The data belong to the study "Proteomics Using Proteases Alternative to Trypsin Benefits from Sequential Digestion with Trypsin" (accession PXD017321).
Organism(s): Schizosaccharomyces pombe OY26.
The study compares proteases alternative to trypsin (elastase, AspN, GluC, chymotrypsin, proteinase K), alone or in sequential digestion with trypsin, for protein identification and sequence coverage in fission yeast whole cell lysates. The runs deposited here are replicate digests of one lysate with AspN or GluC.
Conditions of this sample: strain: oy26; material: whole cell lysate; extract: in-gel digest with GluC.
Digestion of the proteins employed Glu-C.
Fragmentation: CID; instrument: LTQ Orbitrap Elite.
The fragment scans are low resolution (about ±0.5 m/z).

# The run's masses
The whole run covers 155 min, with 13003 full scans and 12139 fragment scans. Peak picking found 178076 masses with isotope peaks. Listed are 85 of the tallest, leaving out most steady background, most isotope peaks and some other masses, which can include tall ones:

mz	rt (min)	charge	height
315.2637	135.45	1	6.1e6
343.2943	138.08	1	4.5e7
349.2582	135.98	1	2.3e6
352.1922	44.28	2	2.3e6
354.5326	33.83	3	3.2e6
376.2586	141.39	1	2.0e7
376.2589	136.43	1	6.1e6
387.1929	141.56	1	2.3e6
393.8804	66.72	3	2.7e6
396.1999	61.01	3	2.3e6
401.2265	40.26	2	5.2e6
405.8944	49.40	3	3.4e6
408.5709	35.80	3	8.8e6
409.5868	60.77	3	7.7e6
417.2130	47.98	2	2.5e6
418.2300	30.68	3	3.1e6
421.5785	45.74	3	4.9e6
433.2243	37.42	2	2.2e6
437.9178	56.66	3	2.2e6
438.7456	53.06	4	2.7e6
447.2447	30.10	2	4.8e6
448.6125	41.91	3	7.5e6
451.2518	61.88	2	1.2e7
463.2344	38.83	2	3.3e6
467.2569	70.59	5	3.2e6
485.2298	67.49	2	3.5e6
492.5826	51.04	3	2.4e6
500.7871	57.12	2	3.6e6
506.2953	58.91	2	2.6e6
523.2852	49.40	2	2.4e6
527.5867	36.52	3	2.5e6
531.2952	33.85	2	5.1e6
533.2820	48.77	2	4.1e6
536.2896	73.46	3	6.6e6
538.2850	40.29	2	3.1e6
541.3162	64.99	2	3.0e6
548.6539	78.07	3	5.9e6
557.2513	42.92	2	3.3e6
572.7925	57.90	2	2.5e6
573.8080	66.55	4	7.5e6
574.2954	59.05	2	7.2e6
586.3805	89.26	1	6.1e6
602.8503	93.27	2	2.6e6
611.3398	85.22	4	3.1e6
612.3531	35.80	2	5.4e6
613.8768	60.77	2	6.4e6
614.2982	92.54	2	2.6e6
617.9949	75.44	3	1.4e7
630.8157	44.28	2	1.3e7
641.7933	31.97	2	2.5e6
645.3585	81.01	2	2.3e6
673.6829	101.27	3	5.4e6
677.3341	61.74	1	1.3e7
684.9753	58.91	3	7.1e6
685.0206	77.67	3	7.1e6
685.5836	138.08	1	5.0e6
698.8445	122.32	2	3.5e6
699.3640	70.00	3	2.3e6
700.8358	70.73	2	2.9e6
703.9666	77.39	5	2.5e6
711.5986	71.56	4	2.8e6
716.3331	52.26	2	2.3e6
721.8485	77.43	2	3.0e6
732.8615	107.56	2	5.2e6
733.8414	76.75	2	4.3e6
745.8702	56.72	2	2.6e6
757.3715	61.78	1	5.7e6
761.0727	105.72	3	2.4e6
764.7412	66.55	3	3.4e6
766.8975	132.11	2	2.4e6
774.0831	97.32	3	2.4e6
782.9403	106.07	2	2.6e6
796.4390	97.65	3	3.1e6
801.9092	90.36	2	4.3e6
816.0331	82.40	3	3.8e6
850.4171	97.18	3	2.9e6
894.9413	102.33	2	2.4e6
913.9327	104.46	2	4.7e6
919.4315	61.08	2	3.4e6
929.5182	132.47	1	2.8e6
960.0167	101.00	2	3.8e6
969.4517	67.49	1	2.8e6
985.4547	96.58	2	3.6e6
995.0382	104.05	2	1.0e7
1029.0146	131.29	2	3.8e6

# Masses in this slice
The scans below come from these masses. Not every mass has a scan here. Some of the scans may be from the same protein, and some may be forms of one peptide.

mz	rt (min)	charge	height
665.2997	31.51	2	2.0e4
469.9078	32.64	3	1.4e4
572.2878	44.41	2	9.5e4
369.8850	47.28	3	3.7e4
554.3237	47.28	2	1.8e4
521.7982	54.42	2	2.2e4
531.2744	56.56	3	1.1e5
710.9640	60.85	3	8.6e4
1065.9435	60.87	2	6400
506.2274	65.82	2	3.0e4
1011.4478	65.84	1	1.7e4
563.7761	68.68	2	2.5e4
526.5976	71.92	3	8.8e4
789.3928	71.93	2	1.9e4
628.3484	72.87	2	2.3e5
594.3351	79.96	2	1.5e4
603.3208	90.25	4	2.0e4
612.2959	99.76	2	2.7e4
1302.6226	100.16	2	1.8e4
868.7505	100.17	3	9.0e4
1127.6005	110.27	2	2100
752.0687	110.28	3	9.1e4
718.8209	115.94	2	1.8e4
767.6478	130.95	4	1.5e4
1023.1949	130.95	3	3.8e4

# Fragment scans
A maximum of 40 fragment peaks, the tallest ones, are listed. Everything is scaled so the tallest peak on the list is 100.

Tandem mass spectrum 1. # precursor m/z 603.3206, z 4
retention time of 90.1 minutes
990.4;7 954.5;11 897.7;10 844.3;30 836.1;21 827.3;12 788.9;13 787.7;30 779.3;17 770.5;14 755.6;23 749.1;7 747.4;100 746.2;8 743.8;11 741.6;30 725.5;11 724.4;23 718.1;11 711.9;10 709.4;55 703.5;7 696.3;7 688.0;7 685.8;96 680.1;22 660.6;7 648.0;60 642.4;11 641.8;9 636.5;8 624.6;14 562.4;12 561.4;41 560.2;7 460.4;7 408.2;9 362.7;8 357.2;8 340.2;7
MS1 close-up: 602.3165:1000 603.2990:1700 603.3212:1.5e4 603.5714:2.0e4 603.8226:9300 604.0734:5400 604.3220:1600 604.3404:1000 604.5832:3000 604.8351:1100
Hits: {"GNNAIAAKDYQKALDLYTKAIE": "fairly confident, 90%"}
Protein: Small glutamine-rich tetratricopeptide repeat-containing protein 2 (sgt2, O13797)
Annotation: b4-NH3 340.2, b4 357.2, y6++ 362.7, y4 460.4, y5 561.4, y5 13C 562.4, y17+++ 648.0, y18+++ 685.8, y19+++ 709.4, y6 724.4, y6 13C 725.5, y20+++ 747.4, b15++ 787.7, y14++ 836.1, b16++ 844.3

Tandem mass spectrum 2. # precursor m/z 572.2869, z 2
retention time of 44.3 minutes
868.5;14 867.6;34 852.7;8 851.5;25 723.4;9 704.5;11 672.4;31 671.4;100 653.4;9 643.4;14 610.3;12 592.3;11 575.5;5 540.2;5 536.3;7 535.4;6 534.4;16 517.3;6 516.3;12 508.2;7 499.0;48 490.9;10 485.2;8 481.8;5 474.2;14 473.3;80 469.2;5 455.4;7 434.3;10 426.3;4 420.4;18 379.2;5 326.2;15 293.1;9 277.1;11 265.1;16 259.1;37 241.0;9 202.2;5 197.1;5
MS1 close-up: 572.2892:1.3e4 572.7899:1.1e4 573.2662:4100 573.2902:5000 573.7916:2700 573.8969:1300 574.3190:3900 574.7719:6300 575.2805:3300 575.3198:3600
Hits: {"YEKLHPVEE": "confident, 99%"}
Protein: Small glutamine-rich tetratricopeptide repeat-containing protein 2 (sgt2, O13797)
Annotation: y2-H2O 259.1, a2 265.1, y2 277.1, b2 293.1, y7++ 426.3, b7++ 434.3, y4 473.3, y4 13C 474.2, y8-H2O++ 481.8, y8++ 490.9, b8++ 499.0, b4-H2O 516.3, b4 534.4, b4 13C 535.4, y5-H2O 592.3, y5 610.3, b5-H2O 653.4, b5 671.4, b5 13C 672.4, y6 723.4, y7 851.5, y7 13C 852.7, b7 867.6, b7 13C 868.5

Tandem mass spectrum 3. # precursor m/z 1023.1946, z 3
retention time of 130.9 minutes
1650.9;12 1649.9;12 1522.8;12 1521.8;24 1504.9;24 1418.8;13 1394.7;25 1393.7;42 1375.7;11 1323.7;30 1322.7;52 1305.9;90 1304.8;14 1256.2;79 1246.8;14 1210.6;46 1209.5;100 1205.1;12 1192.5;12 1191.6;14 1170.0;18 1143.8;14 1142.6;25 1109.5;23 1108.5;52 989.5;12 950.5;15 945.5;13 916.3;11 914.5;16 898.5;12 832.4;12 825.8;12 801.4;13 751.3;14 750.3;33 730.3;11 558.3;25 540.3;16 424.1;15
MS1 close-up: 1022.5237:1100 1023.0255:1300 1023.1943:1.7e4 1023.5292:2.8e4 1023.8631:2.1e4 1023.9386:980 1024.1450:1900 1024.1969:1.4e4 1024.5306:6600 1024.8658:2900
Hits: {"[+42.0106]-SSNKVTAAIIDYLKQAITTGSISEEEKE": "confident, 99%"}
Protein: Small glutamine-rich tetratricopeptide repeat-containing protein 2 (sgt2, O13797)
Annotation: b5-H2O 540.3, b5 558.3, b7 730.3, y6 750.3, y6 13C 751.3, b8 801.4, y15++ 825.8, b9 914.5, y8 950.5, y9-H2O 989.5, y10 1108.5, y10 13C 1109.5, b11 1142.6, b11 13C 1143.8, y21++ 1170.0, y11-H2O 1191.6, y22++ 1205.1, y11 1209.5, y11 13C 1210.6, y23-H2O++ 1246.8, y12 1322.7, y12 13C 1323.7, y13-H2O 1375.7, y13 1393.7, y13 13C 1394.7, b13 1418.8, y14 1521.8, y14 13C 1522.8, y15 1649.9, y15 13C 1650.9

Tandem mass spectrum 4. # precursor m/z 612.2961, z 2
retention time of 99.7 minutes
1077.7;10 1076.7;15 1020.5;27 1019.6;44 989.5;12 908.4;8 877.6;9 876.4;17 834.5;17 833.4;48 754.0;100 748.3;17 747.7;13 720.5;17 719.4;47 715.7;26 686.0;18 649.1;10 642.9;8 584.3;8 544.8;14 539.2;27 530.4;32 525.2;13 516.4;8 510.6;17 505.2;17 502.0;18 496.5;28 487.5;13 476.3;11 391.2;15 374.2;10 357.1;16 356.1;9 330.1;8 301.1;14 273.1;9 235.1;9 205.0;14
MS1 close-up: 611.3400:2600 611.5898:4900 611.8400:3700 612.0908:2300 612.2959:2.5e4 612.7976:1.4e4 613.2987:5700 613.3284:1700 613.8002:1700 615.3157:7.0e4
Hits: {"FSIKGWNWGE": "confident, 99%"}
Protein: FACT complex subunit pob3 (pob3, O94529)
Annotation: y2 205.0, b2 235.1, y3-NH3 374.2, y3 391.2, b4 476.3, y4 505.2, b6 719.4, b6 13C 720.5, y6 748.3, b7 833.4, b7 13C 834.5, y7 876.4, y7 13C 877.6, y8 989.5, b8 1019.6, b8 13C 1020.5, b9 or y9 1076.7

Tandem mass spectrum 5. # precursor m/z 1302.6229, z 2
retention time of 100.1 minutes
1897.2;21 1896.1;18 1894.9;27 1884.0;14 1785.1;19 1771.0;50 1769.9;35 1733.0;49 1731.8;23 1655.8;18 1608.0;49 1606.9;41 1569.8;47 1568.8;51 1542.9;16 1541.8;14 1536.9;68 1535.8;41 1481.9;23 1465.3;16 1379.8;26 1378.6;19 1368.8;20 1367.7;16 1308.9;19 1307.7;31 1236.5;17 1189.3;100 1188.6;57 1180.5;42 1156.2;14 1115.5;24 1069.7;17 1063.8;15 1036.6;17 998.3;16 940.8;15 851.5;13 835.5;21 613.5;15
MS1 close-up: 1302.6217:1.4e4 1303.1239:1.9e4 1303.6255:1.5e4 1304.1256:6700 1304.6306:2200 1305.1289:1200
Hits: {"IDPTSPVYYSNRAAAYNQLGQFE": "fairly confident, 90%"}
Protein: Small glutamine-rich tetratricopeptide repeat-containing protein 2 (sgt2, O13797)
Annotation: y7 835.5, b9 1036.6, y9 1069.7, y21++ 1188.6, y12 1367.7, y13 1481.9, b14 1535.8, y14 1568.8, y14 13C 1569.8, b15 1606.9, b15 13C 1608.0, y15 1731.8, b16 1769.9, b17 1884.0, y16 1894.9, y16 13C 1896.1

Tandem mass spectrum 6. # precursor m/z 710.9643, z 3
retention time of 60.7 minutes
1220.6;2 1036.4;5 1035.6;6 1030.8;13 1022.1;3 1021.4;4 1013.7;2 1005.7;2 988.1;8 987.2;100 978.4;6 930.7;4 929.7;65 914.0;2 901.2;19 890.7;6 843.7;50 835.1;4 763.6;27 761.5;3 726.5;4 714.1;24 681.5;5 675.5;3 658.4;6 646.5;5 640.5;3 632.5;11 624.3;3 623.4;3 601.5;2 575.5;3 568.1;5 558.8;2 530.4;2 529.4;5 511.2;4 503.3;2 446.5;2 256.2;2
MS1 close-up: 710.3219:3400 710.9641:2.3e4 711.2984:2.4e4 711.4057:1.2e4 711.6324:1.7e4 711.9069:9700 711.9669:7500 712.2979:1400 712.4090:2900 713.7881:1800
Hits: {"ASDGDC[+57.0215]VYEEDEDTRKLE": "confident, 99%"}
Protein: Probable low-specificity L-threonine aldolase (gly1, O13940)
Annotation: b3-H2O 256.2, y9-H2O++ 558.8, y10-H2O++ 623.4, y10++ 632.5, y5 646.5, y11++ 714.1, y6 761.5, y12++ 763.6, y13++ 843.7, y7 890.7, y14++ 901.2, y15++ 929.7, y16++ 987.2, y17++ 1030.8

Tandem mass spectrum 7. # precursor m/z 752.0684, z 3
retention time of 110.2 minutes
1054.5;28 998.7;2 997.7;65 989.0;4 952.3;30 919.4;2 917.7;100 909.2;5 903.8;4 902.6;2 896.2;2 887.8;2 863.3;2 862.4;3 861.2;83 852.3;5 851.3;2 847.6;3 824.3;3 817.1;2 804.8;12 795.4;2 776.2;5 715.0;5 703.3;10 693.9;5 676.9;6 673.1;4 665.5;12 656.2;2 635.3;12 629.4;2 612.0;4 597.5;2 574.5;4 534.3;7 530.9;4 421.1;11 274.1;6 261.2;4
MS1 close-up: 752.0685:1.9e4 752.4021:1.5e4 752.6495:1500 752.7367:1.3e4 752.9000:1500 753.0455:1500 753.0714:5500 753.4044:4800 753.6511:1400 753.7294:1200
Hits: {"NKLILGNDIHFSPTGLIC[+57.0215]LE": "fairly confident, 90%"}
Protein: Probable low-specificity L-threonine aldolase (gly1, O13940)
Annotation: y2 261.2, y3 421.1, y4 534.3, b18+++ 665.5, b12++ 676.9, y12++ 693.9, b19+++ 703.3, b14++ 776.2, b15++ 804.8, b16++ 861.2, y8 902.6, b17++ 917.7, b18++ 997.7, b19++ 1054.5

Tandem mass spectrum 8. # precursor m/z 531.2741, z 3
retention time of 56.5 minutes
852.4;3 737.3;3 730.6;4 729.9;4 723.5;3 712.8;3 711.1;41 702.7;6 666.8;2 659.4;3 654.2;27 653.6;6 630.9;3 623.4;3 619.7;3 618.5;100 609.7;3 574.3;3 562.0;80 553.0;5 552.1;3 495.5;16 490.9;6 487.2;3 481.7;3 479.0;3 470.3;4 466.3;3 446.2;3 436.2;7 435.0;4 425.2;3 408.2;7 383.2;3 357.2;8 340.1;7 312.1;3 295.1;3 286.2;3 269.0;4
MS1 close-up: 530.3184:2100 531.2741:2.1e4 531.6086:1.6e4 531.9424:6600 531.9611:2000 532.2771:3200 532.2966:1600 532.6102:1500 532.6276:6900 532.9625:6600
Hits: {"GNNAIAAKDYQKALD": "confident, 99%"}
Protein: Small glutamine-rich tetratricopeptide repeat-containing protein 2 (sgt2, O13797)
Annotation: b3-NH3 269.0, b3 286.2, b4-NH3 340.1, b4 357.2, y4 446.2, b5 470.3, y8++ 490.9, y10++ 562.0, y5 574.3, y11++ 618.5, y12++ 654.2, y13++ 711.1, b14++ 729.9, y6 737.3, y7 852.4

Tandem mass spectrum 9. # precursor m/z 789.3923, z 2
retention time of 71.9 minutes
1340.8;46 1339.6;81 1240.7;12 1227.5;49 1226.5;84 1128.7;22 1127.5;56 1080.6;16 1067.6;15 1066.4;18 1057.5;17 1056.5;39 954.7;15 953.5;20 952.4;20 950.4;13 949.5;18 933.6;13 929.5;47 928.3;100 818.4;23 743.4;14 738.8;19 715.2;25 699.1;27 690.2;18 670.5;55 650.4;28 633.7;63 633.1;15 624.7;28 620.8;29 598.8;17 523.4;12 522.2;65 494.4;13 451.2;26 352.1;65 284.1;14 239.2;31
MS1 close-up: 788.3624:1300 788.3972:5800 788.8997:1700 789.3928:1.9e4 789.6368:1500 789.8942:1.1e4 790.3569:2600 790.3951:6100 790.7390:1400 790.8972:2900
Hits: {"THIVAKPGEFC[+57.0215]VGY": "confident, 99%"}
Protein: Probable low-specificity L-threonine aldolase (gly1, O13940)
Annotation: y2 or b2 239.2, b3 352.1, b4 451.2, b5 522.2, b5 13C 523.4, b11++ 620.8, b6 650.4, y12++ or b12++ 670.5, b13++ 699.1, y13++ 738.8, y8 928.3, b9 933.6, y9 1056.5, y9 13C 1057.5, b10 1080.6, y10 1127.5, y10 13C 1128.7, y11 1226.5, y11 13C 1227.5, b11 1240.7, y12 1339.6, y12 13C 1340.8

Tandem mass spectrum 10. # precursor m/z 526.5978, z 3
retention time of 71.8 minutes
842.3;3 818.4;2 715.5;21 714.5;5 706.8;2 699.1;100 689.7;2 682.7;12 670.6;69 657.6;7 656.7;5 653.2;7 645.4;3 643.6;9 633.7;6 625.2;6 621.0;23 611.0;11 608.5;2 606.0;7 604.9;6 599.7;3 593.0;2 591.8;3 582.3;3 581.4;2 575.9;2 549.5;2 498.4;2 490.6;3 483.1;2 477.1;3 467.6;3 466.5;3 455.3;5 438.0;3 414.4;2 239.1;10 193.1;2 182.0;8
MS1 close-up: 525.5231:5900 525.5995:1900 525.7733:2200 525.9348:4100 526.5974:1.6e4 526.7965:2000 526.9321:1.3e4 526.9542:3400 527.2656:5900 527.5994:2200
Hits: {"THIVAKPGEFC[+57.0215]VGY": "fairly confident, 90%"}
Protein: Probable low-specificity L-threonine aldolase (gly1, O13940)
Annotation: y1 182.0, y2 or b2 239.1, b11++ 621.0, y5 645.4, y12++ or b12++ 670.6, b13++ 699.1

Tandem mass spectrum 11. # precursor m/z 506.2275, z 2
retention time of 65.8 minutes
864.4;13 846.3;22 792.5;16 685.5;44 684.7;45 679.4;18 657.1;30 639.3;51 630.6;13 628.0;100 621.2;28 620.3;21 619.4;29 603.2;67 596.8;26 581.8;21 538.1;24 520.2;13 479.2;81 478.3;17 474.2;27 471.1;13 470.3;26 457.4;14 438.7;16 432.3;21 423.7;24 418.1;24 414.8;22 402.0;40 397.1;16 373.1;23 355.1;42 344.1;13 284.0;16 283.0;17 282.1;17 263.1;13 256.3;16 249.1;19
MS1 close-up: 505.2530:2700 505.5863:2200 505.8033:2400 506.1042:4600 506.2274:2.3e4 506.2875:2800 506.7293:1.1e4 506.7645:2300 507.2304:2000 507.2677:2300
Hits: {"[+42.0106]-SGSVTSTTTE": "fairly confident, 90%"}
Protein: Probable low-specificity L-threonine aldolase (gly1, O13940)
Annotation: y2 249.1, b4-H2O 355.1, b4 373.1, b5 474.2, y5-H2O 520.2, y5 538.1, y6 639.3, b9-H2O 846.3, b9 864.4

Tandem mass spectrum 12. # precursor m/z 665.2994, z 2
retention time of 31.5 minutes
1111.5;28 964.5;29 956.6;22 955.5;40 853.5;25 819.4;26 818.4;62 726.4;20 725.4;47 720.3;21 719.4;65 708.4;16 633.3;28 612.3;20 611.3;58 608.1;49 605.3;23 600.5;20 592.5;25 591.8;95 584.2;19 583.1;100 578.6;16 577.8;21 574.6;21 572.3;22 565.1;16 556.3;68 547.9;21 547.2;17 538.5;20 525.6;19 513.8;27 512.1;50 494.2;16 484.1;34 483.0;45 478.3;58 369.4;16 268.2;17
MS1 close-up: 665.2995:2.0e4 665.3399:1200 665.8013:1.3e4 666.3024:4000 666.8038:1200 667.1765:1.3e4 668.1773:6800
Hits: {"DSTAHVNKEEAE": "confident, 99%"}
Protein: Small glutamine-rich tetratricopeptide repeat-containing protein 2 (sgt2, O13797)
Annotation: y8++ 478.3, b5-H2O 494.2, b5 512.1, y9++ 513.8, b10++ 556.3, b11++ 591.8, y5 605.3, y11++ 608.1, b6 611.3, b6 13C 612.3, b7-NH3 708.4, y6 719.4, y6 13C 720.3, b7 725.4, b7 13C 726.4, y7 818.4, y7 13C 819.4, b8 853.5, y8 955.5, y8 13C 956.6, b9-H2O 964.5, b10 1111.5

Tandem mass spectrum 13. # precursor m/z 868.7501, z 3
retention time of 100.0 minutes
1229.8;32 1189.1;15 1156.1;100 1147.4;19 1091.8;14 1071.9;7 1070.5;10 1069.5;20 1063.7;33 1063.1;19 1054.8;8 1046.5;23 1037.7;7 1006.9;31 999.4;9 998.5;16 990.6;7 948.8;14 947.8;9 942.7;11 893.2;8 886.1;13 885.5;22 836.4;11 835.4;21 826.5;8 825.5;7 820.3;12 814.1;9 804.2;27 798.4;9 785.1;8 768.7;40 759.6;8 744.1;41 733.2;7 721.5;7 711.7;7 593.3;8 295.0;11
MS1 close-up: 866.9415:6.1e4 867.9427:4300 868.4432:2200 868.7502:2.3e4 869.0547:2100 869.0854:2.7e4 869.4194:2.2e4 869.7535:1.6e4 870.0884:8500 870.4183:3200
Hits: {"IDPTSPVYYSNRAAAYNQLGQFE": "confident, 99%"}
Protein: Small glutamine-rich tetratricopeptide repeat-containing protein 2 (sgt2, O13797)
Annotation: y2 295.0, y5 593.3, y6 721.5, b14-H2O++ 759.6, b14++ 768.7, y14++ 785.1, b15++ 804.2, y7 835.4, y7 13C 836.4, b16++ 885.5, b17++ 942.7, y16++ 947.8, y8 998.5, y8 13C 999.4, b18++ 1006.9, b19++ 1063.1, y9 1069.5, y9 13C 1070.5, b20++ 1091.8

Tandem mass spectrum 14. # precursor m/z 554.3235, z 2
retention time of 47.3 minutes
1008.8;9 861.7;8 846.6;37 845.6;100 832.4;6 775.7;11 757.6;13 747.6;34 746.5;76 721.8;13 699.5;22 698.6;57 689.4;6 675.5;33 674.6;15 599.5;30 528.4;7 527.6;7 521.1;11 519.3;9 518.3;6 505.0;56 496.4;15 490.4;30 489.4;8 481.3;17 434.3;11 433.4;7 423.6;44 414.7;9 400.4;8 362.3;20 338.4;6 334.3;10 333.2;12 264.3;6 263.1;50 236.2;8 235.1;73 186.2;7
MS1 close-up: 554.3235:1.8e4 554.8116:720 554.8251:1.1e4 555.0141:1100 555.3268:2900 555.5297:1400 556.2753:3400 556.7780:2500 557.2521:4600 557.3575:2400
Hits: {"VYVAKLTGKE": "confident, 99%"}
Protein: Probable low-specificity L-threonine aldolase (gly1, O13940)
Annotation: a2 235.1, b2 263.1, y3 333.2, y6++ 338.4, b3 362.3, y8++ 423.6, b4 433.4, y4 434.3, y9++ 505.0, b6 674.6, y6 675.5, y7 746.5, y7 13C 747.6, b7-H2O 757.6, b7 775.7, b8 832.4, y8 845.6, y8 13C 846.6, y9 1008.8

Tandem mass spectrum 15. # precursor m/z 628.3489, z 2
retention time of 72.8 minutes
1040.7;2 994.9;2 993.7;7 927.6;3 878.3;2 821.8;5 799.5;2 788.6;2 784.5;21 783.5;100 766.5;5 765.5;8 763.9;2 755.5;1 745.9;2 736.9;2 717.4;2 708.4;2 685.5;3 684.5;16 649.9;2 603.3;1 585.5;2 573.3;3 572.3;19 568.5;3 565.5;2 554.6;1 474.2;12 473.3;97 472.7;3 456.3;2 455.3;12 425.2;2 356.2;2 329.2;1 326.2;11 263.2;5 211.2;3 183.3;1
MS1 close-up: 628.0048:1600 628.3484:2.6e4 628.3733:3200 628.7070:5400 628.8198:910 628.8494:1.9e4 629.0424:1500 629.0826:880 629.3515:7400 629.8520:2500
Hits: {"NTIKGAVVPLDE": "confident, 99%"}
Protein: Probable low-specificity L-threonine aldolase (gly1, O13940)
Annotation: y2 263.2, y4-H2O or y9-H2O++ 455.3, y4 473.3, y4 13C 474.2, b6-NH3 568.5, y5 572.3, y5 13C 573.3, b6 585.5, b7 684.5, b7 13C 685.5, b8-H2O 765.5, b8 783.5, b8 13C 784.5, y8 799.5, y9 927.6, b10 993.7

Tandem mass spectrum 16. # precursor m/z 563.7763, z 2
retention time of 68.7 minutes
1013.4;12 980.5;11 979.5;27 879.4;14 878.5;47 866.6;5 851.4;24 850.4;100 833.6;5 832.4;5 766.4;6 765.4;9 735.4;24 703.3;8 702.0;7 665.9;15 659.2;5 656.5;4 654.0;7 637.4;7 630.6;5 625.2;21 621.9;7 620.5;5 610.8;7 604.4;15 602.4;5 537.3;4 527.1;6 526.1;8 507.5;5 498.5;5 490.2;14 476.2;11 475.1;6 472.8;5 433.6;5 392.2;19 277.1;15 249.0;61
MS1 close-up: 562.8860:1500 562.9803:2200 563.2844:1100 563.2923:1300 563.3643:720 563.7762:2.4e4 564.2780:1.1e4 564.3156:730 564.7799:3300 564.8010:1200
Hits: {"IYDMNKITE": "confident, 99%"}
Protein: Mannan polymerase complex subunit mnn9 (mnn9, O36022)
Annotation: y2 249.0, b2 277.1, b3 392.2, y4 490.2, y5 604.4, y6 735.4, b6 765.4, y7-H2O 832.4, y7 850.4, y7 13C 851.4, b7 878.5, b7 13C 879.4, b8 979.5, b8 13C 980.5, y8 1013.4

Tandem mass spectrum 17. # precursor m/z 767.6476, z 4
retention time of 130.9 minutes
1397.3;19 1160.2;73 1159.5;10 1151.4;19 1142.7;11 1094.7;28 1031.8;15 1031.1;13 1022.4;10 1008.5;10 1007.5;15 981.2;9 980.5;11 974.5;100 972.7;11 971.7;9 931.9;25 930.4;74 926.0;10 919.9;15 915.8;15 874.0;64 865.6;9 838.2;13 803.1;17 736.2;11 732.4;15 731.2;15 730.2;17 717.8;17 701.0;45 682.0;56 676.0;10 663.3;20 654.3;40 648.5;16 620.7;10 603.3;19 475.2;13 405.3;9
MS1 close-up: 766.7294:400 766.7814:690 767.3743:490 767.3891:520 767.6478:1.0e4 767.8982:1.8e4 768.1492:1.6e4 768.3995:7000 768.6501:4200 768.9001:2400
Hits: {"[+42.0106]-SSNKVTAAIIDYLKQAITTGSISEEEKE": "fairly confident, 90%"}
Protein: Small glutamine-rich tetratricopeptide repeat-containing protein 2 (sgt2, O13797)
Annotation: y3 405.3, b17+++ 620.7, b18+++ 654.3, y5 663.3, y6-H2O 732.4, b15++ 838.2, b17++ 930.4, b18-H2O++ 971.7, b27+++ 974.5, b18++ or y27+++ 980.5, y9 1007.5, y9 13C 1008.5, b19++ 1031.1, b11 1142.7, b22++ 1159.5

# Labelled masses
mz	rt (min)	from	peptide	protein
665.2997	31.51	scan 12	DSTAHVNKEEAE	sgt2
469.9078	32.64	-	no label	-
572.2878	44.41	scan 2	YEKLHPVEE	sgt2
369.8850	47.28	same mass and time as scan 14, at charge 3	VYVAKLTGKE	gly1
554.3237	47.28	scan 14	VYVAKLTGKE	gly1
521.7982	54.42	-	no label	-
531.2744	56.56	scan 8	GNNAIAAKDYQKALD	sgt2
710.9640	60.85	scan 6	ASDGDC[+57.0215]VYEEDEDTRKLE	gly1
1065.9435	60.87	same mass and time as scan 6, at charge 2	ASDGDC[+57.0215]VYEEDEDTRKLE	gly1
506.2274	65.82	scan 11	[+42.0106]-SGSVTSTTTE	gly1
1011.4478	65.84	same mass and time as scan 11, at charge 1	[+42.0106]-SGSVTSTTTE	gly1
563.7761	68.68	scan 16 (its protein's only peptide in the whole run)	IYDMNKITE	mnn9 (rests on one peptide)
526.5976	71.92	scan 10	THIVAKPGEFC[+57.0215]VGY	gly1
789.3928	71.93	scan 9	THIVAKPGEFC[+57.0215]VGY	gly1
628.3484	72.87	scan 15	NTIKGAVVPLDE	gly1
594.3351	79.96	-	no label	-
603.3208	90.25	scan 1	GNNAIAAKDYQKALDLYTKAIE	sgt2
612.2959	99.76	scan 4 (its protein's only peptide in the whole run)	FSIKGWNWGE	pob3 (rests on one peptide)
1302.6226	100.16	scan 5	IDPTSPVYYSNRAAAYNQLGQFE	sgt2
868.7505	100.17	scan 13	IDPTSPVYYSNRAAAYNQLGQFE	sgt2
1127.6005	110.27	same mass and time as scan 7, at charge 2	NKLILGNDIHFSPTGLIC[+57.0215]LE	gly1
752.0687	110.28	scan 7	NKLILGNDIHFSPTGLIC[+57.0215]LE	gly1
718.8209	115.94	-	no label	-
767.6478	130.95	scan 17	[+42.0106]-SSNKVTAAIIDYLKQAITTGSISEEEKE	sgt2
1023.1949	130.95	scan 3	[+42.0106]-SSNKVTAAIIDYLKQAITTGSISEEEKE	sgt2

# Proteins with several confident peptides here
- Scans 1, 2, 3, 5, 8, 12, 13 and 17: 6 peptides of Small glutamine-rich tetratricopeptide repeat-containing protein 2 (sgt2, O13797). These scans cover residues 2-29, 64-84 and 90-134 of its 317 residues.
- Scans 6, 7, 9, 10, 11, 14 and 15: 6 peptides of Probable low-specificity L-threonine aldolase (gly1, O13940). These scans cover residues 2-11, 50-77, 146-177 and 363-376 of its 376 residues.